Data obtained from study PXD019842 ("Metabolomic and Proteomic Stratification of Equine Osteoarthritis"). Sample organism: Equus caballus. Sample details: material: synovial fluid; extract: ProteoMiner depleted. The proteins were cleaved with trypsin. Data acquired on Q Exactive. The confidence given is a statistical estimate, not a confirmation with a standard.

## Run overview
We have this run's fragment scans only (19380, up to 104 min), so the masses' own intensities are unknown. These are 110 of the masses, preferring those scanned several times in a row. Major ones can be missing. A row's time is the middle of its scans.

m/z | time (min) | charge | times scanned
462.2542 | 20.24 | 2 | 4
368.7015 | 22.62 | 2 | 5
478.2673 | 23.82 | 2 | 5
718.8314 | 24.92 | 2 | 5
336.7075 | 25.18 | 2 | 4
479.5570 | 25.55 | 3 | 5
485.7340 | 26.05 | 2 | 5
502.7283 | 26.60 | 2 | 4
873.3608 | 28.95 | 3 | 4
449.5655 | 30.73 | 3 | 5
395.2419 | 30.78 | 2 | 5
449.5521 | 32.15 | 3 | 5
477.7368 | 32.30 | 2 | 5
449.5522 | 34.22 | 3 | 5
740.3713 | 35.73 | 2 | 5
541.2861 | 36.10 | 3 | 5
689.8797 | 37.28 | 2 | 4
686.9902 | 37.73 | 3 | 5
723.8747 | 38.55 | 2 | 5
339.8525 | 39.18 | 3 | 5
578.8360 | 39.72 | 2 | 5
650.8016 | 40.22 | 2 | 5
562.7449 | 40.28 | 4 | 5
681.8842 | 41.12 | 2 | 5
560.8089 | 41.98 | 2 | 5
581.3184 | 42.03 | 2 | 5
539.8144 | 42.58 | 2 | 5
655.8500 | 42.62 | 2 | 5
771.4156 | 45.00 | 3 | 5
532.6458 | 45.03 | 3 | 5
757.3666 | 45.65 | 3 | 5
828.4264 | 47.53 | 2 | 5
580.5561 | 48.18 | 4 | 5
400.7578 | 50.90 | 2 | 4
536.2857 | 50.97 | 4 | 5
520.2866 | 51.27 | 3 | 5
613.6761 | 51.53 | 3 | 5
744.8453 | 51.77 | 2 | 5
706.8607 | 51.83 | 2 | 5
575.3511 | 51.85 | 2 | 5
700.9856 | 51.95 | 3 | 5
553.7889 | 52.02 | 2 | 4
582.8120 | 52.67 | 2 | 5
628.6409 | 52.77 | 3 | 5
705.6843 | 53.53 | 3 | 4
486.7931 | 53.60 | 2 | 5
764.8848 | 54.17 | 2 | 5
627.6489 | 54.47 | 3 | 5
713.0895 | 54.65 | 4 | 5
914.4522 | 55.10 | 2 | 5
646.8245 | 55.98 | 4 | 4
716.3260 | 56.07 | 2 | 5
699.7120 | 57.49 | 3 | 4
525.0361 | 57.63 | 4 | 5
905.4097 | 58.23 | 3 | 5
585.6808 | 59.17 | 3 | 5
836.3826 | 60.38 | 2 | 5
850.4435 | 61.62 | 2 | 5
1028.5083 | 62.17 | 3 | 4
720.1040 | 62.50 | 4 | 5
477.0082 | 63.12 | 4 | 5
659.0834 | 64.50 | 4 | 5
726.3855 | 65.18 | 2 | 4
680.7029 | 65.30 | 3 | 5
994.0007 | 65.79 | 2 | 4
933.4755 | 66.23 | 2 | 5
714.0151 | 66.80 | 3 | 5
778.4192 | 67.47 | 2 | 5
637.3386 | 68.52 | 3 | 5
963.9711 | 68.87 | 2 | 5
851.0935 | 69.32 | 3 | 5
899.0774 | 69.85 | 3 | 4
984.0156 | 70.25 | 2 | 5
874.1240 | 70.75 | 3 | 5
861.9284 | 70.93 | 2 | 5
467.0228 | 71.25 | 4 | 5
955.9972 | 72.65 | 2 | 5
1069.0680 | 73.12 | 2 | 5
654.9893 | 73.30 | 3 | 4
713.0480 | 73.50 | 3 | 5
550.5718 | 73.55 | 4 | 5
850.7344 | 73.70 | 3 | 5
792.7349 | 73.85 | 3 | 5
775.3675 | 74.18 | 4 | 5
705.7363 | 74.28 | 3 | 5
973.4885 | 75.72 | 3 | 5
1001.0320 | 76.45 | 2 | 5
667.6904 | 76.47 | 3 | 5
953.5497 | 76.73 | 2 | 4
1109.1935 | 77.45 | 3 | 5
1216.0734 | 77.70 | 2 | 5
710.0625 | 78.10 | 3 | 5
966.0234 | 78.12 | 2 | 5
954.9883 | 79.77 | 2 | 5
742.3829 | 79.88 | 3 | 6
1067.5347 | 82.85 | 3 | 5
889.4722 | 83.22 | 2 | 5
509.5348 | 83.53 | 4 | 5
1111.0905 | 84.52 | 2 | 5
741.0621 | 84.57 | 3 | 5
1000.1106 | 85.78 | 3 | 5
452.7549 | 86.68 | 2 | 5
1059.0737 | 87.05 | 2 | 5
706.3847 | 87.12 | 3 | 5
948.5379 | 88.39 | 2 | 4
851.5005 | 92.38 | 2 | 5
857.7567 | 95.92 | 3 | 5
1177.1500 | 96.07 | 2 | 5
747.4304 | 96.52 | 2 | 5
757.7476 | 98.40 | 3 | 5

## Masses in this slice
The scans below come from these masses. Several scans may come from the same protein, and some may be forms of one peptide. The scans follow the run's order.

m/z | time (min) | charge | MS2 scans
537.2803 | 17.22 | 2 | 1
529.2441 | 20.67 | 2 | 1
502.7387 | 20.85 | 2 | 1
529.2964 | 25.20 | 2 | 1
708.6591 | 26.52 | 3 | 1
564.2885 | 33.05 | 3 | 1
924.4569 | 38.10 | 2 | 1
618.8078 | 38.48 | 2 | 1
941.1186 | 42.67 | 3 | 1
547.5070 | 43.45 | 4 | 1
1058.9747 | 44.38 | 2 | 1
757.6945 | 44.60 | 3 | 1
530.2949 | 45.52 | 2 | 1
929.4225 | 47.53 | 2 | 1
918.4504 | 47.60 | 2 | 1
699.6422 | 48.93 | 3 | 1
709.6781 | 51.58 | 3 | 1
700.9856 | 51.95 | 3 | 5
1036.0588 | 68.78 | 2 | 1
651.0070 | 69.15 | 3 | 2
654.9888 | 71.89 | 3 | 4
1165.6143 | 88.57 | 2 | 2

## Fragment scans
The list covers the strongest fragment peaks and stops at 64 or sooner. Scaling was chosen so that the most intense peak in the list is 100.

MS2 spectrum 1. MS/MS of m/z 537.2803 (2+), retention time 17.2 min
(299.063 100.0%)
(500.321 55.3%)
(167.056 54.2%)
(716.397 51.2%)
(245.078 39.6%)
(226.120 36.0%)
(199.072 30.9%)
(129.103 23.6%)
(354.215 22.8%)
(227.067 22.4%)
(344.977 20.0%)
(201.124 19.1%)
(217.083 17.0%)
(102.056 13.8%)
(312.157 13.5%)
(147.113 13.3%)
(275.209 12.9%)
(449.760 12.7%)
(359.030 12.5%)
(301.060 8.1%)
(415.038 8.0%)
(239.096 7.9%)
Putative peptide: EDISEPQKK
Confidence: very strong, 99%
Ions assigned:
(299.063 100.0%) ?
(500.321 55.3%) y4
(167.056 54.2%) ?
(716.397 51.2%) y6
(245.078 39.6%) b2
(226.120 36.0%) ?
(199.072 30.9%) ?
(129.103 23.6%) y1-18
(354.215 22.8%) int. PQK
(227.067 22.4%) b2-18
(344.977 20.0%) ?
(201.124 19.1%) ?
(217.083 17.0%) a2
(102.056 13.8%) a1
(312.157 13.5%) ?
(147.113 13.3%) y1
(275.209 12.9%) y2
(449.760 12.7%) ?
(359.030 12.5%) ?
(301.060 8.1%) ?
(415.038 8.0%) ?
(239.096 7.9%) ?

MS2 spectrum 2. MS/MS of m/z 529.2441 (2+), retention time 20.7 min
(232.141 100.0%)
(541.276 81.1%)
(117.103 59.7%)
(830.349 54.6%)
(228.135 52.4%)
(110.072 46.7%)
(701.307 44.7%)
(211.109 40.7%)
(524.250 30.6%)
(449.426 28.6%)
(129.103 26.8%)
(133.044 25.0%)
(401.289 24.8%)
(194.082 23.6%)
Putative peptide: VQEC[+57.0215]PPDGR
Confidence: very strong, 99%
Ions assigned:
(232.141 100.0%) y2
(541.276 81.1%) y5
(117.103 59.7%) ?
(830.349 54.6%) y7
(228.135 52.4%) b2
(110.072 46.7%) ?
(701.307 44.7%) y6
(211.109 40.7%) b2-17
(524.250 30.6%) y5-17
(449.426 28.6%) ?
(129.103 26.8%) ?
(133.044 25.0%) immonium C(cam)
(401.289 24.8%) ?
(194.082 23.6%) ?

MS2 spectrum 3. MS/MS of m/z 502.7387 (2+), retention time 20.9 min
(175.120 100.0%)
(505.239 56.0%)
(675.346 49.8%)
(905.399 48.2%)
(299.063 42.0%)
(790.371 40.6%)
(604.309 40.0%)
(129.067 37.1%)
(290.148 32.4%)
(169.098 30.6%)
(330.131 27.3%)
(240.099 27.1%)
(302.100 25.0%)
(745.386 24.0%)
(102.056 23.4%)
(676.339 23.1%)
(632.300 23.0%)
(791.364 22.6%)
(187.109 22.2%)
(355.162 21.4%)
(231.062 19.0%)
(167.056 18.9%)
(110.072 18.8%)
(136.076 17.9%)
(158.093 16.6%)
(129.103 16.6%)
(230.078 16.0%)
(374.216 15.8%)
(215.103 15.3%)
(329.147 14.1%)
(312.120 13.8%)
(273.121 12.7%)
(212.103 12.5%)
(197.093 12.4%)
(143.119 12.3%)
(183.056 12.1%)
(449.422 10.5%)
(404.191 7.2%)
Putative peptide: VN[+0.9840]DAVTNDR
Confidence: very strong, 99%
Ions assigned:
(175.120 100.0%) y1
(505.239 56.0%) y4
(675.346 49.8%) y6
(905.399 48.2%) y8
(299.063 42.0%) ?
(790.371 40.6%) y7
(604.309 40.0%) y5
(129.067 37.1%) ?
(290.148 32.4%) y2
(169.098 30.6%) ?
(330.131 27.3%) b3
(240.099 27.1%) ?
(302.100 25.0%) int. N[+0.9840]DA
(745.386 24.0%) ?
(102.056 23.4%) ?
(676.339 23.1%) ?
(632.300 23.0%) ?
(791.364 22.6%) ?
(187.109 22.2%) a2
(355.162 21.4%) ?
(231.062 19.0%) int. N[+0.9840]D
(167.056 18.9%) ?
(110.072 18.8%) ?
(136.076 17.9%) ?
(158.093 16.6%) y1-17
(129.103 16.6%) ?
(230.078 16.0%) int. ND
(374.216 15.8%) ?
(215.103 15.3%) b2
(329.147 14.1%) ?
(312.120 13.8%) b3-18
(273.121 12.7%) y2-17
(212.103 12.5%) ?
(197.093 12.4%) b2-18
(143.119 12.3%) ?
(183.056 12.1%) ?
(449.422 10.5%) ?
(404.191 7.2%) y3

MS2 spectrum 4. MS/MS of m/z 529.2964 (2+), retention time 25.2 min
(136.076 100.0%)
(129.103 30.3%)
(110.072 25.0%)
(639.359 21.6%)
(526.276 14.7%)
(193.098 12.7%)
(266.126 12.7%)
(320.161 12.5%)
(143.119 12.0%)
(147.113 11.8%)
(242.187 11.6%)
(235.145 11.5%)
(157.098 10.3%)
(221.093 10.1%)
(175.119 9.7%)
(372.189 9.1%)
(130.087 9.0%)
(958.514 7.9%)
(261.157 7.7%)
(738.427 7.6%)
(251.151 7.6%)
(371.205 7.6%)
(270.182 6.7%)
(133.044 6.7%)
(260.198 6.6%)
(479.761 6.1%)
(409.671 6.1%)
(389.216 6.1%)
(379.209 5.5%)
Putative peptide: VGYVLHQNK
Confidence: very strong, 99%
Ions assigned:
(136.076 100.0%) immonium Y
(129.103 30.3%) a2
(110.072 25.0%) immonium H
(639.359 21.6%) y5
(526.276 14.7%) y4
(193.098 12.7%) int. GY-28
(266.126 12.7%) int. HQ
(320.161 12.5%) b3
(143.119 12.0%) ?
(147.113 11.8%) y1
(242.187 11.6%) ?
(235.145 11.5%) ?
(157.098 10.3%) b2
(221.093 10.1%) int. GY
(175.119 9.7%) ?
(372.189 9.1%) y3-17
(130.087 9.0%) y1-17
(958.514 7.9%) y8
(261.157 7.7%) y2
(738.427 7.6%) y6
(251.151 7.6%) int. LH
(371.205 7.6%) y3-18
(270.182 6.7%) ?
(133.044 6.7%) ?
(260.198 6.6%) ?
(479.761 6.1%) y8^2+
(409.671 6.1%) ?
(389.216 6.1%) y3
(379.209 5.5%) int. LHQ

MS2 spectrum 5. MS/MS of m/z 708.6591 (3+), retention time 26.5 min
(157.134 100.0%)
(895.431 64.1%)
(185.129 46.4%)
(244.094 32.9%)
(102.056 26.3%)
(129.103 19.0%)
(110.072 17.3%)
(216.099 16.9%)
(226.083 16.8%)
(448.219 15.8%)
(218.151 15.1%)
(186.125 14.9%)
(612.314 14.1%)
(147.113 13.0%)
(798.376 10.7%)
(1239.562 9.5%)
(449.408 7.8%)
Putative peptide: ALENENVDTNEPGEHQEAK
Confidence: strong, 90%
Ions assigned:
(157.134 100.0%) a2
(895.431 64.1%) y8
(185.129 46.4%) b2
(244.094 32.9%) int. EN
(102.056 26.3%) immonium E
(129.103 19.0%) y1-18
(110.072 17.3%) immonium H
(216.099 16.9%) int. TN
(226.083 16.8%) int. EN-18
(448.219 15.8%) y8^2+
(218.151 15.1%) y2
(186.125 14.9%) ?
(612.314 14.1%) y5
(147.113 13.0%) y1
(798.376 10.7%) y7
(1239.562 9.5%) y11
(449.408 7.8%) ?

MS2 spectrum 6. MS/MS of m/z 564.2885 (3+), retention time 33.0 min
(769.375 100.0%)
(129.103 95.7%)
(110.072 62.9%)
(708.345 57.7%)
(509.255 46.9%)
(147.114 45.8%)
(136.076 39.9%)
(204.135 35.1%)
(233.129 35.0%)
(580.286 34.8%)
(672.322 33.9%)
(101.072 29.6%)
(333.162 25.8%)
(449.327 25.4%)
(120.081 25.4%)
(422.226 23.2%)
Putative peptide: GGHGVTAQLTPYSSSTK
Confidence: strong, 90%
Ions assigned:
(769.375 100.0%) y7
(129.103 95.7%) y1-18
(110.072 62.9%) immonium H
(708.345 57.7%) b8
(509.255 46.9%) ?
(147.114 45.8%) y1
(136.076 39.9%) immonium Y
(204.135 35.1%) ?
(233.129 35.0%) ?
(580.286 34.8%) b7
(672.322 33.9%) y6
(101.072 29.6%) immonium Q
(333.162 25.8%) ?
(449.327 25.4%) ?
(120.081 25.4%) ?
(422.226 23.2%) y4

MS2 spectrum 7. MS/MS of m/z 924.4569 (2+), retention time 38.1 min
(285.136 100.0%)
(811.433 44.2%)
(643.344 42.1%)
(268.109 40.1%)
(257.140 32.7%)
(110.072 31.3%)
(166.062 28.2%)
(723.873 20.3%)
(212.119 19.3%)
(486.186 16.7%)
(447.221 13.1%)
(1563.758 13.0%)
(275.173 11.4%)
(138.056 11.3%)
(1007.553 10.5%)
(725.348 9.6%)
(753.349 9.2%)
Putative peptide: FHPDTGDAPVPAPVGDQK
Confidence: strong, 90%
Ions assigned:
(285.136 100.0%) b2
(811.433 44.2%) y8
(643.344 42.1%) y6
(268.109 40.1%) ?
(257.140 32.7%) a2
(110.072 31.3%) immonium H
(166.062 28.2%) ?
(723.873 20.3%) ?
(212.119 19.3%) ?
(486.186 16.7%) int. PDTGD
(447.221 13.1%) y4
(1563.758 13.0%) y16
(275.173 11.4%) y2
(138.056 11.3%) ?
(1007.553 10.5%) y10
(725.348 9.6%) y15-17^2+
(753.349 9.2%) ?

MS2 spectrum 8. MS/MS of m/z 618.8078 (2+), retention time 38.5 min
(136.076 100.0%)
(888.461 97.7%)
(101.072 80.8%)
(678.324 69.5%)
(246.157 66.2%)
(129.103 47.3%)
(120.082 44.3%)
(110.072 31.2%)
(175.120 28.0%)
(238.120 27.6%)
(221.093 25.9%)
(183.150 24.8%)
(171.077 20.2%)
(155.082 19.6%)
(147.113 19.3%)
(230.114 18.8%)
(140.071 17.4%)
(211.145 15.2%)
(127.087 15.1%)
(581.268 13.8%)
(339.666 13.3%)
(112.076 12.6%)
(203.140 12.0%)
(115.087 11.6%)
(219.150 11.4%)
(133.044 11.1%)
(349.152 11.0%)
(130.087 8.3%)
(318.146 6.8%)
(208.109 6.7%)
Putative peptide: YGQPLPGYDAR
Confidence: very strong, 99%
Ions assigned:
(136.076 100.0%) immonium Y
(888.461 97.7%) y8
(101.072 80.8%) immonium Q
(678.324 69.5%) y6
(246.157 66.2%) y2
(129.103 47.3%) ?
(120.082 44.3%) ?
(110.072 31.2%) ?
(175.120 28.0%) y1
(238.120 27.6%) ?
(221.093 25.9%) b2
(183.150 24.8%) int. PL-28
(171.077 20.2%) ?
(155.082 19.6%) int. PG
(147.113 19.3%) ?
(230.114 18.8%) ?
(140.071 17.4%) ?
(211.145 15.2%) int. PL
(127.087 15.1%) int. PG-28
(581.268 13.8%) y5
(339.666 13.3%) y6^2+
(112.076 12.6%) ?
(203.140 12.0%) ?
(115.087 11.6%) ?
(219.150 11.4%) ?
(133.044 11.1%) ?
(349.152 11.0%) b3
(130.087 8.3%) ?
(318.146 6.8%) int. PGY
(208.109 6.7%) ?

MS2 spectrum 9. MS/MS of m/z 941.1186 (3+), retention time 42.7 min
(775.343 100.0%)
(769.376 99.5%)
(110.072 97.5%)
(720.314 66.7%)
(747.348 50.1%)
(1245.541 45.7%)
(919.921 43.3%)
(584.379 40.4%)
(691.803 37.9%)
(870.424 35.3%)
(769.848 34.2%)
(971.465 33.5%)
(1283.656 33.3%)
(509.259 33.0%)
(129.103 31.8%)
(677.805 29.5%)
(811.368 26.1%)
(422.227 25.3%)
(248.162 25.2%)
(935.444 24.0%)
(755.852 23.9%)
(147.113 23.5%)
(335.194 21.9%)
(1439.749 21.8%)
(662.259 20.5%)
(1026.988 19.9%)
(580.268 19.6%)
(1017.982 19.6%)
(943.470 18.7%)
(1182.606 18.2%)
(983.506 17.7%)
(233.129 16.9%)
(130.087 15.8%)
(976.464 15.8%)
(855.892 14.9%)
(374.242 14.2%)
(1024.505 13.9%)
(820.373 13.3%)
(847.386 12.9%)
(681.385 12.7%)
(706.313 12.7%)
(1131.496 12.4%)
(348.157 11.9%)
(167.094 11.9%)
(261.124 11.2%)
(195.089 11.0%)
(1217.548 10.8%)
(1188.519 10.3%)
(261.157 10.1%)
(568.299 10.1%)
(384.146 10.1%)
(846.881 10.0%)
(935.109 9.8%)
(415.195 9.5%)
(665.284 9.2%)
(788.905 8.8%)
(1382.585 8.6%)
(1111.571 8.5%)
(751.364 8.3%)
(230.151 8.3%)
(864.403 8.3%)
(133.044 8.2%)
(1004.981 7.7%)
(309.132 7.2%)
Against scan 6, the neutral mass is about 1130.49 Da heavier. The peaks in common include scan 6's y1, y4 and y7.
Putative peptide: REEC[+57.0215]SIPVC[+57.0215]GGHGVTAQLTPYSSSTK
Confidence: very strong, 99%
Ions assigned:
(775.343 100.0%) b6
(769.376 99.5%) y7
(110.072 97.5%) immonium H
(720.314 66.7%) b13^2+
(747.348 50.1%) a6
(1245.541 45.7%) b11
(919.921 43.3%) b17^2+
(584.379 40.4%) ?
(691.803 37.9%) b12^2+
(870.424 35.3%) y8
(769.848 34.2%) b14^2+
(971.465 33.5%) b8
(1283.656 33.3%) y12
(509.259 33.0%) y5
(129.103 31.8%) y1-18
(677.805 29.5%) ?
(811.368 26.1%) b15-18^2+
(422.227 25.3%) y4
(248.162 25.2%) y2
(935.444 24.0%) precursor-17^3+
(755.852 23.9%) ?
(147.113 23.5%) y1
(335.194 21.9%) y3
(1439.749 21.8%) y14
(662.259 20.5%) b5
(1026.988 19.9%) b19^2+
(580.268 19.6%) ?
(1017.982 19.6%) b19-18^2+
(943.470 18.7%) a8
(1182.606 18.2%) y11
(983.506 17.7%) y9
(233.129 16.9%) int. PY-28
(130.087 15.8%) y1-17
(976.464 15.8%) b18^2+
(855.892 14.9%) b16^2+
(374.242 14.2%) ?
(1024.505 13.9%) ?
(820.373 13.3%) b15^2+
(847.386 12.9%) b16-17^2+
(681.385 12.7%) ?
(706.313 12.7%) ?
(1131.496 12.4%) b9
(348.157 11.9%) int. PYS
(167.094 11.9%) int. GH-28
(261.124 11.2%) int. PY
(195.089 11.0%) int. GH
(1217.548 10.8%) a11
(1188.519 10.3%) b10
(261.157 10.1%) ?
(568.299 10.1%) ?
(384.146 10.1%) ?
(846.881 10.0%) b16-18^2+
(935.109 9.8%) precursor-18^3+
(415.195 9.5%) b3
(665.284 9.2%) ?
(788.905 8.8%) y15^2+
(1382.585 8.6%) ?
(1111.571 8.5%) y10
(751.364 8.3%) y7-18
(230.151 8.3%) y2-18
(864.403 8.3%) ?
(133.044 8.2%) immonium C(cam)
(1004.981 7.7%) ?
(309.132 7.2%) int. GGHG

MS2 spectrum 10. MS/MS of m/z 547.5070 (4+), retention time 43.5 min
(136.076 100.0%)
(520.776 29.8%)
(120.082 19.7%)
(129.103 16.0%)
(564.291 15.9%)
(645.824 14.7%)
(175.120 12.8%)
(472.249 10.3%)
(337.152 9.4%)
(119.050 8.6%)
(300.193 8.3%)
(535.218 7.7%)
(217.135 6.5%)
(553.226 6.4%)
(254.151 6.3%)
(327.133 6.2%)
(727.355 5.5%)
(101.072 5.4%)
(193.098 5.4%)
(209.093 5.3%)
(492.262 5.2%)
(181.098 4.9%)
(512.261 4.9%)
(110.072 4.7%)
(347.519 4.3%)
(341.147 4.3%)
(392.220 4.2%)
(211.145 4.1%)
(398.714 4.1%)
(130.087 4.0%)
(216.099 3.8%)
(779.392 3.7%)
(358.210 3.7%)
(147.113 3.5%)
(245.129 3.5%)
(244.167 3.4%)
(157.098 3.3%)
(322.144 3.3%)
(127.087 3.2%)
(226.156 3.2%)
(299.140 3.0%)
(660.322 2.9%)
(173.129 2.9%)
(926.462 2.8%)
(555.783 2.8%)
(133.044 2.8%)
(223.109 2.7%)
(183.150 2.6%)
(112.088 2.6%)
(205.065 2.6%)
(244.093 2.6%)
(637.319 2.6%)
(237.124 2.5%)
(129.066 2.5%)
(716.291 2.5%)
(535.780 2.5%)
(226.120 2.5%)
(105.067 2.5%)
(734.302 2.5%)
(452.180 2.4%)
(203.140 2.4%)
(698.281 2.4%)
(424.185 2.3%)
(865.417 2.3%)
Putative peptide: EPQDTYYYSPFSSPH[+57.0215]RR
Confidence: very weak, 35%
Also possible: something unlisted - moderate, 65%
Ions assigned:
(136.076 100.0%) immonium Y
(520.776 29.8%) y8^2+
(120.082 19.7%) immonium F
(129.103 16.0%) ?
(564.291 15.9%) y9^2+
(645.824 14.7%) y10^2+
(175.120 12.8%) y1
(472.249 10.3%) y7^2+
(337.152 9.4%) b3-18
(119.050 8.6%) ?
(300.193 8.3%) ?
(535.218 7.7%) ?
(217.135 6.5%) int. PF-28
(553.226 6.4%) b5-18
(254.151 6.3%) ?
(327.133 6.2%) int. YY
(727.355 5.5%) y11^2+
(101.072 5.4%) immonium Q
(193.098 5.4%) ?
(209.093 5.3%) b2-18
(492.262 5.2%) ?
(181.098 4.9%) ?
(512.261 4.9%) y8-17^2+
(110.072 4.7%) immonium H
(347.519 4.3%) y8^3+
(341.147 4.3%) int. PQD
(392.220 4.2%) ?
(211.145 4.1%) ?
(398.714 4.1%) y6^2+
(130.087 4.0%) ?
(216.099 3.8%) int. QD-28
(779.392 3.7%) y6-17
(358.210 3.7%) ?
(147.113 3.5%) ?
(245.129 3.5%) int. PF
(244.167 3.4%) ?
(157.098 3.3%) ?
(322.144 3.3%) int. FSS
(127.087 3.2%) ?
(226.156 3.2%) ?
(299.140 3.0%) int. YY-28
(660.322 2.9%) ?
(173.129 2.9%) ?
(926.462 2.8%) y7-17
(555.783 2.8%) y9-17^2+
(133.044 2.8%) ?
(223.109 2.7%) ?
(183.150 2.6%) ?
(112.088 2.6%) immonium R-17
(205.065 2.6%) ?
(244.093 2.6%) int. QD
(637.319 2.6%) ?
(237.124 2.5%) ?
(129.066 2.5%) ?
(716.291 2.5%) b6-18
(535.780 2.5%) ?
(226.120 2.5%) int. PQ
(105.067 2.5%) ?
(734.302 2.5%) b6
(452.180 2.4%) b4-18
(203.140 2.4%) ?
(698.281 2.4%) ?
(424.185 2.3%) ?
(865.417 2.3%) ?

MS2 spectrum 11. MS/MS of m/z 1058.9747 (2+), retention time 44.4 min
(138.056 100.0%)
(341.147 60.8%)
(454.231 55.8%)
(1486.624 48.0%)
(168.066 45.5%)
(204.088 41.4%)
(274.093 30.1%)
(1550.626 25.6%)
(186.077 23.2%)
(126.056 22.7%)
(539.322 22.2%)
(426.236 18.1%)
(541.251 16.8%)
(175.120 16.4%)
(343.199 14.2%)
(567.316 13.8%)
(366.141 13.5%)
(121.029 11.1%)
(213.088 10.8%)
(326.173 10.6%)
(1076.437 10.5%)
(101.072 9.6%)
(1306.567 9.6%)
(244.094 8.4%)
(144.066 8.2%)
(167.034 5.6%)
Putative peptide: LPDQLPM[+15.9949]TEFSEGDNHDR
Confidence: strong, 90%
Ions assigned:
(138.056 100.0%) ?
(341.147 60.8%) int. PDQ
(454.231 55.8%) b4
(1486.624 48.0%) y13-64
(168.066 45.5%) ?
(204.088 41.4%) ?
(274.093 30.1%) ?
(1550.626 25.6%) y13
(186.077 23.2%) ?
(126.056 22.7%) ?
(539.322 22.2%) a5
(426.236 18.1%) a4
(541.251 16.8%) y4
(175.120 16.4%) y1
(343.199 14.2%) ?
(567.316 13.8%) b5
(366.141 13.5%) ?
(121.029 11.1%) ?
(213.088 10.8%) ?
(326.173 10.6%) b3
(1076.437 10.5%) y9
(101.072 9.6%) immonium Q
(1306.567 9.6%) ?
(244.094 8.4%) ?
(144.066 8.2%) ?
(167.034 5.6%) ?

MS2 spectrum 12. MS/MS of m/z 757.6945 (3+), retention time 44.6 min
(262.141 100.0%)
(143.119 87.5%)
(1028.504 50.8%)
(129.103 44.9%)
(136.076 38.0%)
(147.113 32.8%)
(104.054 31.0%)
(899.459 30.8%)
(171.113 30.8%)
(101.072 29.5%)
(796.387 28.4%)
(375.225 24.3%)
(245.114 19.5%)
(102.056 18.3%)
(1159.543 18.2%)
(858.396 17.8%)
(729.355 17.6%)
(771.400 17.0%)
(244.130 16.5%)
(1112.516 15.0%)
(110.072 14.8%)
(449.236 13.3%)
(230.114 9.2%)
Putative peptide: AVSDRELQEMSTQGSNYIN[+0.9840]K
Confidence: strong, 90%
Ions assigned:
(262.141 100.0%) y2
(143.119 87.5%) a2
(1028.504 50.8%) b9
(129.103 44.9%) y1-18
(136.076 38.0%) immonium Y
(147.113 32.8%) y1
(104.054 31.0%) immonium M
(899.459 30.8%) b8
(171.113 30.8%) b2
(101.072 29.5%) immonium Q
(796.387 28.4%) y7
(375.225 24.3%) y3
(245.114 19.5%) y2-17
(102.056 18.3%) immonium E
(1159.543 18.2%) b10
(858.396 17.8%) b16-18^2+
(729.355 17.6%) ?
(771.400 17.0%) b7
(244.130 16.5%) y2-18
(1112.516 15.0%) y10
(110.072 14.8%) ?
(449.236 13.3%) ?
(230.114 9.2%) int. TQ

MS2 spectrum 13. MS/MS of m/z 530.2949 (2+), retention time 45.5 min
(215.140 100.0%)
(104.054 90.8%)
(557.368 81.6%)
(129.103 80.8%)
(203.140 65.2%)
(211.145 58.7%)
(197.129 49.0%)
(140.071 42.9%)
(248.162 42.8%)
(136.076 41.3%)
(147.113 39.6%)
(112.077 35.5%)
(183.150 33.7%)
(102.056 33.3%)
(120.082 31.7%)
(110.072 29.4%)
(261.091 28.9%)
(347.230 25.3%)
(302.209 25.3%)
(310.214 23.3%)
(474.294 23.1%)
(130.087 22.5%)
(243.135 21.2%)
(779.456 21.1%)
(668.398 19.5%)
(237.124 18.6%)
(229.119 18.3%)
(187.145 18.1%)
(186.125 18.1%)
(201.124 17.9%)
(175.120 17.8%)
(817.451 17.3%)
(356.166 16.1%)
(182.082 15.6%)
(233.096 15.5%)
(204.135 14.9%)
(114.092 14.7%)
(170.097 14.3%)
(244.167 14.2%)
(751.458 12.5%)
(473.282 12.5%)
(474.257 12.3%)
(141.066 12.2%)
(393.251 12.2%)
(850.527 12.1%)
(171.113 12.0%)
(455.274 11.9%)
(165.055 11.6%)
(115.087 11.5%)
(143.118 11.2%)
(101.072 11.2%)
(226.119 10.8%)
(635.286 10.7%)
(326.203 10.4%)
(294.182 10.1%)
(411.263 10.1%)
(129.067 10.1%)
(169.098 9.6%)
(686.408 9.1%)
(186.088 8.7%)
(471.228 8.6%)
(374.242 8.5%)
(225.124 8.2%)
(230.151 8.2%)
Putative peptide: ELMEPLVTK
Confidence: very strong, 99%
Ions assigned:
(215.140 100.0%) a2
(104.054 90.8%) immonium M
(557.368 81.6%) y5
(129.103 80.8%) y1-18
(203.140 65.2%) ?
(211.145 58.7%) ?
(197.129 49.0%) ?
(140.071 42.9%) ?
(248.162 42.8%) y2
(136.076 41.3%) ?
(147.113 39.6%) y1
(112.077 35.5%) ?
(183.150 33.7%) ?
(102.056 33.3%) a1
(120.082 31.7%) ?
(110.072 29.4%) ?
(261.091 28.9%) ?
(347.230 25.3%) y3
(302.209 25.3%) ?
(310.214 23.3%) int. PLV
(474.294 23.1%) ?
(130.087 22.5%) y1-17
(243.135 21.2%) b2
(779.456 21.1%) ?
(668.398 19.5%) y6-18
(237.124 18.6%) ?
(229.119 18.3%) ?
(187.145 18.1%) ?
(186.125 18.1%) ?
(201.124 17.9%) ?
(175.120 17.8%) ?
(817.451 17.3%) y7
(356.166 16.1%) b3-18
(182.082 15.6%) ?
(233.096 15.5%) ?
(204.135 14.9%) ?
(114.092 14.7%) ?
(170.097 14.3%) ?
(244.167 14.2%) ?
(751.458 12.5%) ?
(473.282 12.5%) ?
(474.257 12.3%) ?
(141.066 12.2%) ?
(393.251 12.2%) ?
(850.527 12.1%) ?
(171.113 12.0%) ?
(455.274 11.9%) ?
(165.055 11.6%) ?
(115.087 11.5%) ?
(143.118 11.2%) ?
(101.072 11.2%) ?
(226.119 10.8%) ?
(635.286 10.7%) ?
(326.203 10.4%) ?
(294.182 10.1%) ?
(411.263 10.1%) int. PLVT
(129.067 10.1%) ?
(169.098 9.6%) ?
(686.408 9.1%) y6
(186.088 8.7%) ?
(471.228 8.6%) int. LMEP
(374.242 8.5%) ?
(225.124 8.2%) b2-18
(230.151 8.2%) y2-18

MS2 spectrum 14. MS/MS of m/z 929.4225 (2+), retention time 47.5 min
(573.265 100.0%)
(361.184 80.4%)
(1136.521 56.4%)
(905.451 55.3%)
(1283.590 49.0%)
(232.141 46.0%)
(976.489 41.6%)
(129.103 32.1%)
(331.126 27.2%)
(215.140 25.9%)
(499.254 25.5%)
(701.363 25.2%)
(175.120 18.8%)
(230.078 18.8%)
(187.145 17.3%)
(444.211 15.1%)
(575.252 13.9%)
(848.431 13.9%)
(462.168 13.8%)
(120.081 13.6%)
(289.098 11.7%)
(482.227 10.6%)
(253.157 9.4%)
Putative peptide: ITDNMFC[+57.0215]AGFKPDEGR
Confidence: very strong, 99%
Ions assigned:
(573.265 100.0%) y5
(361.184 80.4%) y3
(1136.521 56.4%) y10
(905.451 55.3%) y8
(1283.590 49.0%) y11
(232.141 46.0%) y2
(976.489 41.6%) y9
(129.103 32.1%) ?
(331.126 27.2%) int. TDN
(215.140 25.9%) b2
(499.254 25.5%) ?
(701.363 25.2%) y6
(175.120 18.8%) y1
(230.078 18.8%) int. DN
(187.145 17.3%) a2
(444.211 15.1%) b4
(575.252 13.9%) b5
(848.431 13.9%) y7
(462.168 13.8%) int. TDNM
(120.081 13.6%) immonium F
(289.098 11.7%) int. C[+57.0215]AG
(482.227 10.6%) ?
(253.157 9.4%) ?

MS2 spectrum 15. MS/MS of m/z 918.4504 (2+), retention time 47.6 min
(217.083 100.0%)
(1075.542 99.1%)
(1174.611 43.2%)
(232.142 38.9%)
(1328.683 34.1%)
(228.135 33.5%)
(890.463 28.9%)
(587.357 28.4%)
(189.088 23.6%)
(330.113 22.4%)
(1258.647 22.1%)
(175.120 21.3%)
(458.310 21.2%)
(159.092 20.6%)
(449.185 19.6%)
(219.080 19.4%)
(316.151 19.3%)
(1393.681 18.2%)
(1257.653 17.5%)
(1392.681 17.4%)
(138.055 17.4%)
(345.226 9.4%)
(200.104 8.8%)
Putative peptide: SEVQAM[+15.9949]VGQSTDELLGR
Confidence: very strong, 99%
Ions assigned:
(217.083 100.0%) b2
(1075.542 99.1%) y10
(1174.611 43.2%) y11
(232.142 38.9%) y2
(1328.683 34.1%) y13-64
(228.135 33.5%) int. VQ
(890.463 28.9%) y8
(587.357 28.4%) y5
(189.088 23.6%) a2
(330.113 22.4%) ?
(1258.647 22.1%) y12-64 isotope
(175.120 21.3%) y1
(458.310 21.2%) y4
(159.092 20.6%) ?
(449.185 19.6%) ?
(219.080 19.4%) int. AM[+15.9949]
(316.151 19.3%) b3
(1393.681 18.2%) y13 isotope
(1257.653 17.5%) y12-64
(1392.681 17.4%) y13
(138.055 17.4%) ?
(345.226 9.4%) y3
(200.104 8.8%) int. QA

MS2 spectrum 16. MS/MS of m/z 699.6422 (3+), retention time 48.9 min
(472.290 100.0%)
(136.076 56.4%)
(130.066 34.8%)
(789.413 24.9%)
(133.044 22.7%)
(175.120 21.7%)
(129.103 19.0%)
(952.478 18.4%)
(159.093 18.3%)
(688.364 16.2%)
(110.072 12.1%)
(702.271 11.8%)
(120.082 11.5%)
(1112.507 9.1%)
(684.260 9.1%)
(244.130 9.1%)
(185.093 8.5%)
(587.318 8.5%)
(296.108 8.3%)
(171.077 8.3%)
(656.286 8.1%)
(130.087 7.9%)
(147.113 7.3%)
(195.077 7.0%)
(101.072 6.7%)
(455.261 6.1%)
Putative peptide: NPDGSSSGPWC[+57.0215]YTTDPTVR
Confidence: strong, 90%
Ions assigned:
(472.290 100.0%) y4
(136.076 56.4%) immonium Y
(130.066 34.8%) ?
(789.413 24.9%) y7
(133.044 22.7%) immonium C(cam)
(175.120 21.7%) y1
(129.103 19.0%) ?
(952.478 18.4%) y8
(159.093 18.3%) immonium W
(688.364 16.2%) y6
(110.072 12.1%) ?
(702.271 11.8%) b8
(120.082 11.5%) ?
(1112.507 9.1%) y9
(684.260 9.1%) b8-18
(244.130 9.1%) ?
(185.093 8.5%) ?
(587.318 8.5%) y5
(296.108 8.3%) ?
(171.077 8.3%) ?
(656.286 8.1%) ?
(130.087 7.9%) ?
(147.113 7.3%) ?
(195.077 7.0%) b2-17
(101.072 6.7%) ?
(455.261 6.1%) y4-17

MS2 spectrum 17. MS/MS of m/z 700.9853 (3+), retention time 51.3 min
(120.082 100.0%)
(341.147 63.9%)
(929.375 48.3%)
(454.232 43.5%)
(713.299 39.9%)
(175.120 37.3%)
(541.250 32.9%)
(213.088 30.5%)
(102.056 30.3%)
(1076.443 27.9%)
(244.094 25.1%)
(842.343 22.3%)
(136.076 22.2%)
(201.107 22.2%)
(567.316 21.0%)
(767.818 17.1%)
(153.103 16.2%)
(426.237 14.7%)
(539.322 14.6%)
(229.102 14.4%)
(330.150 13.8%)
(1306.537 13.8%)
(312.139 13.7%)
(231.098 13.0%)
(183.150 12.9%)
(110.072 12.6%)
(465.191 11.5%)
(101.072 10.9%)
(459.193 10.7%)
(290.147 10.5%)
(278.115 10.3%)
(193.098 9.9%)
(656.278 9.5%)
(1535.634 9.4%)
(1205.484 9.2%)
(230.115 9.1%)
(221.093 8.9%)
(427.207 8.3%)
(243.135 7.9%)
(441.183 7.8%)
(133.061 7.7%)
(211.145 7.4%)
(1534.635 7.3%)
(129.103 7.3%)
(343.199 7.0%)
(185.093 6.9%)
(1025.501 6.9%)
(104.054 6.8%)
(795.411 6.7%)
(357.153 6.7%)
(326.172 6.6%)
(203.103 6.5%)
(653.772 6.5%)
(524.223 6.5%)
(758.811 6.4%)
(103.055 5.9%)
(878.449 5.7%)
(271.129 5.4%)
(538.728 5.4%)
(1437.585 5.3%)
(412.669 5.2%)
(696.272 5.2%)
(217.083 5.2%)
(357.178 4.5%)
Compared with scan 11, this peptide measures about 16.00 Da lighter. Recurring here: scan 11's b3, b4, b5, y1, y4 and y9. Shifted by that mass: scan 11's y13 to 1534.64.
Putative peptide: LPDQLPMTEFSEGDNHDR
Confidence: very strong, 99%
Ions assigned:
(120.082 100.0%) immonium F
(341.147 63.9%) int. PDQ
(929.375 48.3%) y8
(454.232 43.5%) b4
(713.299 39.9%) y6
(175.120 37.3%) y1
(541.250 32.9%) y4
(213.088 30.5%) int. PD
(102.056 30.3%) immonium E
(1076.443 27.9%) y9
(244.094 25.1%) int. DQ
(842.343 22.3%) y7
(136.076 22.2%) ?
(201.107 22.2%) int. PM-28
(567.316 21.0%) b5
(767.818 17.1%) y13^2+
(153.103 16.2%) ?
(426.237 14.7%) a4
(539.322 14.6%) a5
(229.102 14.4%) int. PM
(330.150 13.8%) int. PMT
(1306.537 13.8%) y11
(312.139 13.7%) int. PMT-18
(231.098 13.0%) int. TE
(183.150 12.9%) a2
(110.072 12.6%) immonium H
(465.191 11.5%) y8^2+
(101.072 10.9%) immonium Q
(459.193 10.7%) int. PMTE
(290.147 10.5%) y2
(278.115 10.3%) ?
(193.098 9.9%) ?
(656.278 9.5%) y5
(1535.634 9.4%) y13 isotope
(1205.484 9.2%) y10
(230.115 9.1%) ?
(221.093 8.9%) ?
(427.207 8.3%) y3
(243.135 7.9%) ?
(441.183 7.8%) ?
(133.061 7.7%) ?
(211.145 7.4%) b2
(1534.635 7.3%) y13
(129.103 7.3%) ?
(343.199 7.0%) ?
(185.093 6.9%) int. PD-28
(1025.501 6.9%) b9
(104.054 6.8%) immonium M
(795.411 6.7%) b7
(357.153 6.7%) y6^2+
(326.172 6.6%) b3
(203.103 6.5%) int. TE-28
(653.772 6.5%) y11^2+
(524.223 6.5%) y4-17
(758.811 6.4%) y13-18^2+
(103.055 5.9%) ?
(878.449 5.7%) b8-18
(271.129 5.4%) y4^2+
(538.728 5.4%) y9^2+
(1437.585 5.3%) y12
(412.669 5.2%) y7-18^2+
(696.272 5.2%) y6-17
(217.083 5.2%) int. SE
(357.178 4.5%) int. DQL

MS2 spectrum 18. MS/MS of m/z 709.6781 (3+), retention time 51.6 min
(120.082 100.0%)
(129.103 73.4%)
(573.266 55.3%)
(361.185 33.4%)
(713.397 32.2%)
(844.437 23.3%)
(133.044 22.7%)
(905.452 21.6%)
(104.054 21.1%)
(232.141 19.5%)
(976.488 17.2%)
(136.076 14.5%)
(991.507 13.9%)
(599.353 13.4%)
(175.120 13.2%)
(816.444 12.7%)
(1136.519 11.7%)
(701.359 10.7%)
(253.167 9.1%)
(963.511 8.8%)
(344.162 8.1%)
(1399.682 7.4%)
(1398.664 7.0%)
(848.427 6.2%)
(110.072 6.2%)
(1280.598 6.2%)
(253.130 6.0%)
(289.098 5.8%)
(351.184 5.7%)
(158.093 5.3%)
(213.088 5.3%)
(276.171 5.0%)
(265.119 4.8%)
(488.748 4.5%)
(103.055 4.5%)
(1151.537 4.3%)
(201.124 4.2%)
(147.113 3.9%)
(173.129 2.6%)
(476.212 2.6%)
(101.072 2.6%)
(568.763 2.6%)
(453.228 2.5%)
Relative to scan 14, the neutral mass is about 269.18 Da heavier. Recurring here: that scan's y2, y3, y5, y6, y7, y8, y9 and y10. Moved by the same mass: scan 14's b4 to 713.40 (b6 here), b5 to 844.44 (b7 here).
Putative peptide: IRITDNMFC[+57.0215]AGFKPDEGR
Confidence: very strong, 99%
Ions assigned:
(120.082 100.0%) immonium F
(129.103 73.4%) ?
(573.266 55.3%) y5
(361.185 33.4%) y3
(713.397 32.2%) b6
(844.437 23.3%) b7
(133.044 22.7%) immonium C(cam)
(905.452 21.6%) y8
(104.054 21.1%) immonium M
(232.141 19.5%) y2
(976.488 17.2%) y9
(136.076 14.5%) ?
(991.507 13.9%) b8
(599.353 13.4%) b5
(175.120 13.2%) y1
(816.444 12.7%) a7
(1136.519 11.7%) y10
(701.359 10.7%) y6
(253.167 9.1%) b2-17
(963.511 8.8%) a8
(344.162 8.1%) y3-17
(1399.682 7.4%) ?
(1398.664 7.0%) ?
(848.427 6.2%) y7
(110.072 6.2%) ?
(1280.598 6.2%) ?
(253.130 6.0%) ?
(289.098 5.8%) int. C[+57.0215]AG
(351.184 5.7%) y6^2+
(158.093 5.3%) y1-17
(213.088 5.3%) int. PD
(276.171 5.0%) int. FK
(265.119 4.8%) ?
(488.748 4.5%) y9^2+
(103.055 4.5%) ?
(1151.537 4.3%) b9
(201.124 4.2%) ?
(147.113 3.9%) ?
(173.129 2.6%) ?
(476.212 2.6%) y4
(101.072 2.6%) ?
(568.763 2.6%) y10^2+
(453.228 2.5%) y8^2+

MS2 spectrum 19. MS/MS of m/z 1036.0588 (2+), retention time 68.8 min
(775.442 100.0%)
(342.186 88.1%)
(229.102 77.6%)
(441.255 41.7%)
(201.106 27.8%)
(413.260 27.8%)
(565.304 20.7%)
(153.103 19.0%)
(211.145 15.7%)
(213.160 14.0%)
Putative peptide: PMLVLASGDNQGIPIMSSIK
Confidence: strong, 90%
Ions assigned:
(775.442 100.0%) y7
(342.186 88.1%) b3
(229.102 77.6%) b2
(441.255 41.7%) b4
(201.106 27.8%) a2
(413.260 27.8%) a4
(565.304 20.7%) y5
(153.103 19.0%) ?
(211.145 15.7%) int. IP
(213.160 14.0%) int. LV

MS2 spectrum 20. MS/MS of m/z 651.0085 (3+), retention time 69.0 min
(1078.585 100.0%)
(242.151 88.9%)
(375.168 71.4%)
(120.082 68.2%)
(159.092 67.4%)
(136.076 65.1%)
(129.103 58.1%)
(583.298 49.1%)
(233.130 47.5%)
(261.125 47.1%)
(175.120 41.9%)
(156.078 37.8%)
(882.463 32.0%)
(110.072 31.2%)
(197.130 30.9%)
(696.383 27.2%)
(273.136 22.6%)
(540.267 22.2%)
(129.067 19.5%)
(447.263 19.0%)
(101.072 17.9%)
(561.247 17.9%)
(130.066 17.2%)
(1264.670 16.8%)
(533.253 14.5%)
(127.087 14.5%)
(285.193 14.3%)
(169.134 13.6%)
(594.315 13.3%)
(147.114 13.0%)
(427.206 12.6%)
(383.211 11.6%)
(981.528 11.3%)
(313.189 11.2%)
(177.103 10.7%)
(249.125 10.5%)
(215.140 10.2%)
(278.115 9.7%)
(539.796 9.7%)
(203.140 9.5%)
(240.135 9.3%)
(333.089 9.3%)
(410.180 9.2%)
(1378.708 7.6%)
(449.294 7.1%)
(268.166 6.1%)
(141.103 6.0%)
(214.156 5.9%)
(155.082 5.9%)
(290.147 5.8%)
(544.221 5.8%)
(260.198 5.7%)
Putative peptide: GALAPYNWPVWLGVHDR
Confidence: very strong, 99%
Ions assigned:
(1078.585 100.0%) y9
(242.151 88.9%) b3
(375.168 71.4%) int. PYN
(120.082 68.2%) ?
(159.092 67.4%) immonium W
(136.076 65.1%) immonium Y
(129.103 58.1%) ?
(583.298 49.1%) y5
(233.130 47.5%) int. PY-28
(261.125 47.1%) int. PY
(175.120 41.9%) y1
(156.078 37.8%) ?
(882.463 32.0%) y7
(110.072 31.2%) immonium H
(197.130 30.9%) int. PV
(696.383 27.2%) y6
(273.136 22.6%) ?
(540.267 22.2%) ?
(129.067 19.5%) b2
(447.263 19.0%) ?
(101.072 17.9%) a2
(561.247 17.9%) int. PYNW
(130.066 17.2%) ?
(1264.670 16.8%) y10
(533.253 14.5%) ?
(127.087 14.5%) ?
(285.193 14.3%) a4
(169.134 13.6%) int. PV-28
(594.315 13.3%) ?
(147.114 13.0%) ?
(427.206 12.6%) y3
(383.211 11.6%) int. WPV
(981.528 11.3%) y8
(313.189 11.2%) b4
(177.103 10.7%) ?
(249.125 10.5%) ?
(215.140 10.2%) ?
(278.115 9.7%) int. YN
(539.796 9.7%) y9^2+
(203.140 9.5%) ?
(240.135 9.3%) ?
(333.089 9.3%) ?
(410.180 9.2%) y3-17
(1378.708 7.6%) y11
(449.294 7.1%) ?
(268.166 6.1%) ?
(141.103 6.0%) ?
(214.156 5.9%) a3
(155.082 5.9%) ?
(290.147 5.8%) y2
(544.221 5.8%) ?
(260.198 5.7%) ?

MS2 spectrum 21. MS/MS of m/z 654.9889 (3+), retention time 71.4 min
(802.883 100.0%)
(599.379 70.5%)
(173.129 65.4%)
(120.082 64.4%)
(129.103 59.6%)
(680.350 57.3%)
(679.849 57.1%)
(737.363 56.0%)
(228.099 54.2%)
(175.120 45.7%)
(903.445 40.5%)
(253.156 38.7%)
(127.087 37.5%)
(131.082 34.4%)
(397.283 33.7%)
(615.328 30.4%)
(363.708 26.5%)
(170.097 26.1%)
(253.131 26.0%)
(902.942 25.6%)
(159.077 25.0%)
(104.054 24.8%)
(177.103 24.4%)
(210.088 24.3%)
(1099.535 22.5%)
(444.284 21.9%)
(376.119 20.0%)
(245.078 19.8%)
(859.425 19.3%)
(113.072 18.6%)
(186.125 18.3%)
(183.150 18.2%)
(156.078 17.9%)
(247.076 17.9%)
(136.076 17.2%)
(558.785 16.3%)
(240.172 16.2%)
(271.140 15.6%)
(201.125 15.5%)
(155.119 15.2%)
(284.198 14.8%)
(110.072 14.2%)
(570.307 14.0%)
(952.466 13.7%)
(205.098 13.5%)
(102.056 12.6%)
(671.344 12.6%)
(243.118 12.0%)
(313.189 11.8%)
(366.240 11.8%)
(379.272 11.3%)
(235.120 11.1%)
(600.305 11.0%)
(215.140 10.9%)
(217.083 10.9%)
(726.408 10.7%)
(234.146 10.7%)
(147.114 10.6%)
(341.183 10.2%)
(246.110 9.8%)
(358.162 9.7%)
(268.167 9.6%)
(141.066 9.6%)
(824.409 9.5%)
Putative peptide: ASSIMDELFQDRFFTR
Confidence: very strong, 99%
Ions assigned:
(802.883 100.0%) y12^2+
(599.379 70.5%) ?
(173.129 65.4%) int. SI-28
(120.082 64.4%) immonium F
(129.103 59.6%) ?
(680.350 57.3%) y10^2+ isotope
(679.849 57.1%) y10^2+
(737.363 56.0%) y11^2+
(228.099 54.2%) b3-18
(175.120 45.7%) y1
(903.445 40.5%) y14^2+ isotope
(253.156 38.7%) ?
(127.087 37.5%) ?
(131.082 34.4%) a2
(397.283 33.7%) ?
(615.328 30.4%) y9^2+
(363.708 26.5%) y5^2+
(170.097 26.1%) ?
(253.131 26.0%) ?
(902.942 25.6%) y14^2+
(159.077 25.0%) b2
(104.054 24.8%) immonium M
(177.103 24.4%) ?
(210.088 24.3%) ?
(1099.535 22.5%) y8-17
(444.284 21.9%) ?
(376.119 20.0%) int. MDE
(245.078 19.8%) int. DE
(859.425 19.3%) y13^2+
(113.072 18.6%) ?
(186.125 18.3%) ?
(183.150 18.2%) ?
(156.078 17.9%) ?
(247.076 17.9%) int. MD
(136.076 17.2%) ?
(558.785 16.3%) y8^2+
(240.172 16.2%) ?
(271.140 15.6%) ?
(201.125 15.5%) int. SI
(155.119 15.2%) ?
(284.198 14.8%) ?
(110.072 14.2%) ?
(570.307 14.0%) y4
(952.466 13.7%) y7-17
(205.098 13.5%) ?
(102.056 12.6%) immonium E
(671.344 12.6%) ?
(243.118 12.0%) ?
(313.189 11.8%) ?
(366.240 11.8%) ?
(379.272 11.3%) ?
(235.120 11.1%) ?
(600.305 11.0%) ?
(215.140 10.9%) ?
(217.083 10.9%) int. DE-28
(726.408 10.7%) y5
(234.146 10.7%) ?
(147.114 10.6%) ?
(341.183 10.2%) b4-18
(246.110 9.8%) b3
(358.162 9.7%) int. DEL
(268.167 9.6%) ?
(141.066 9.6%) b2-18
(824.409 9.5%) y6-17

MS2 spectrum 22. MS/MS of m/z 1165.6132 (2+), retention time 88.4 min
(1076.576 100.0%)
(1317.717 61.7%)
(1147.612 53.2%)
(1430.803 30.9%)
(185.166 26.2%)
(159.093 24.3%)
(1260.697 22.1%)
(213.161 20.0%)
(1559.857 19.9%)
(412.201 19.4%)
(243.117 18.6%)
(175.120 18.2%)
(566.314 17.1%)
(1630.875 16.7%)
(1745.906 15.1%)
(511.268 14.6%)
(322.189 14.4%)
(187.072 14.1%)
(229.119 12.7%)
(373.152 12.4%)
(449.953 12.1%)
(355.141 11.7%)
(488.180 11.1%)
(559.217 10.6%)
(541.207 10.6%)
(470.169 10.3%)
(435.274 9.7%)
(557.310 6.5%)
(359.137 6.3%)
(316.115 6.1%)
Putative peptide: IVEGWDAELGLAPWQVMIFR
Confidence: very strong, 99%
Ions assigned:
(1076.576 100.0%) y8
(1317.717 61.7%) y11
(1147.612 53.2%) y9
(1430.803 30.9%) y12
(185.166 26.2%) a2
(159.093 24.3%) immonium W
(1260.697 22.1%) y10
(213.161 20.0%) b2
(1559.857 19.9%) y13
(412.201 19.4%) int. PWQ
(243.117 18.6%) ?
(175.120 18.2%) y1
(566.314 17.1%) y4
(1630.875 16.7%) y14
(1745.906 15.1%) y15
(511.268 14.6%) int. PWQV
(322.189 14.4%) y2
(187.072 14.1%) int. EG
(229.119 12.7%) int. VE
(373.152 12.4%) int. EGW
(449.953 12.1%) ?
(355.141 11.7%) int. EGW-18
(488.180 11.1%) int. EGWD
(559.217 10.6%) ?
(541.207 10.6%) ?
(470.169 10.3%) ?
(435.274 9.7%) y3
(557.310 6.5%) ?
(359.137 6.3%) int. GWD
(316.115 6.1%) int. DAE

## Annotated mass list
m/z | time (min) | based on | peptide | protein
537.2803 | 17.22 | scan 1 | EDISEPQKK | SPARCL1
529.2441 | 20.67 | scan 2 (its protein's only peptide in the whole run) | VQEC[+57.0215]PPDGR | ADAMTSL2 (rests on one peptide)
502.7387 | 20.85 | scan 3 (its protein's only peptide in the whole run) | VN[+0.9840]DAVTNDR | IGL (rests on one peptide)
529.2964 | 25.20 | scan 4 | VGYVLHQNK | MASP2
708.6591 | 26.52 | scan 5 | ALENENVDTNEPGEHQEAK | SPARCL1
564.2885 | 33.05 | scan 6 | GGHGVTAQLTPYSSSTK | Prothrombin (F7BFJ1)
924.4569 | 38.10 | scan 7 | FHPDTGDAPVPAPVGDQK | NUCB1
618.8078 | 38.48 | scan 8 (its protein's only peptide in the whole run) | YGQPLPGYDAR | IGFBP3 (rests on one peptide)
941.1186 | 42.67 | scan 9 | REEC[+57.0215]SIPVC[+57.0215]GGHGVTAQLTPYSSSTK | Prothrombin (F7BFJ1)
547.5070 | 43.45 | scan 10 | EPQDTYYYSPFSSPH[+57.0215]RR (only a guess) | CLU, if the peptide is right
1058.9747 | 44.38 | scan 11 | LPDQLPM[+15.9949]TEFSEGDNHDR | CLU
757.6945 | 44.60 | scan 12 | AVSDRELQEMSTQGSNYIN[+0.9840]K | CLU
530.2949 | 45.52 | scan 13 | ELMEPLVTK | APOC4
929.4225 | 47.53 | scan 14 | ITDNMFC[+57.0215]AGFKPDEGR | Prothrombin (F7BFJ1)
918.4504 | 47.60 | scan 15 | SEVQAM[+15.9949]VGQSTDELLGR | APOE
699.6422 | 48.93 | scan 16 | NPDGSSSGPWC[+57.0215]YTTDPTVR | Prothrombin (F7BFJ1)
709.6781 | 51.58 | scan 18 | IRITDNMFC[+57.0215]AGFKPDEGR | Prothrombin (F7BFJ1)
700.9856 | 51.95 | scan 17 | LPDQLPMTEFSEGDNHDR | CLU
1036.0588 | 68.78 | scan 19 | PMLVLASGDNQGIPIMSSIK | LCAT
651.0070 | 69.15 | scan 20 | GALAPYNWPVWLGVHDR | CLEC11A
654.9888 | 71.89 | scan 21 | ASSIMDELFQDRFFTR | CLU
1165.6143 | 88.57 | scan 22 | IVEGWDAELGLAPWQVMIFR | Prothrombin (F7BFJ1)

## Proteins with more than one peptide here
- Scans 1 and 5: 2 peptides of SPARC (SPARCL1, F6Z1X6). These scans cover residues 161-169 and 420-438 of its 694 residues.
- Scans 6, 9, 14, 16, 18 and 22: 6 peptides of Prothrombin (F2, F7BFJ1). These scans cover residues 160-204, 364-383 and 542-559 of its 622 residues.
- Scans 11, 12, 17 and 21: 3 peptides of Clusterin (CLU, Q29482). These scans cover residues 24-43, 182-197 and 265-282 of its 449 residues. Scan 10 may belong here too.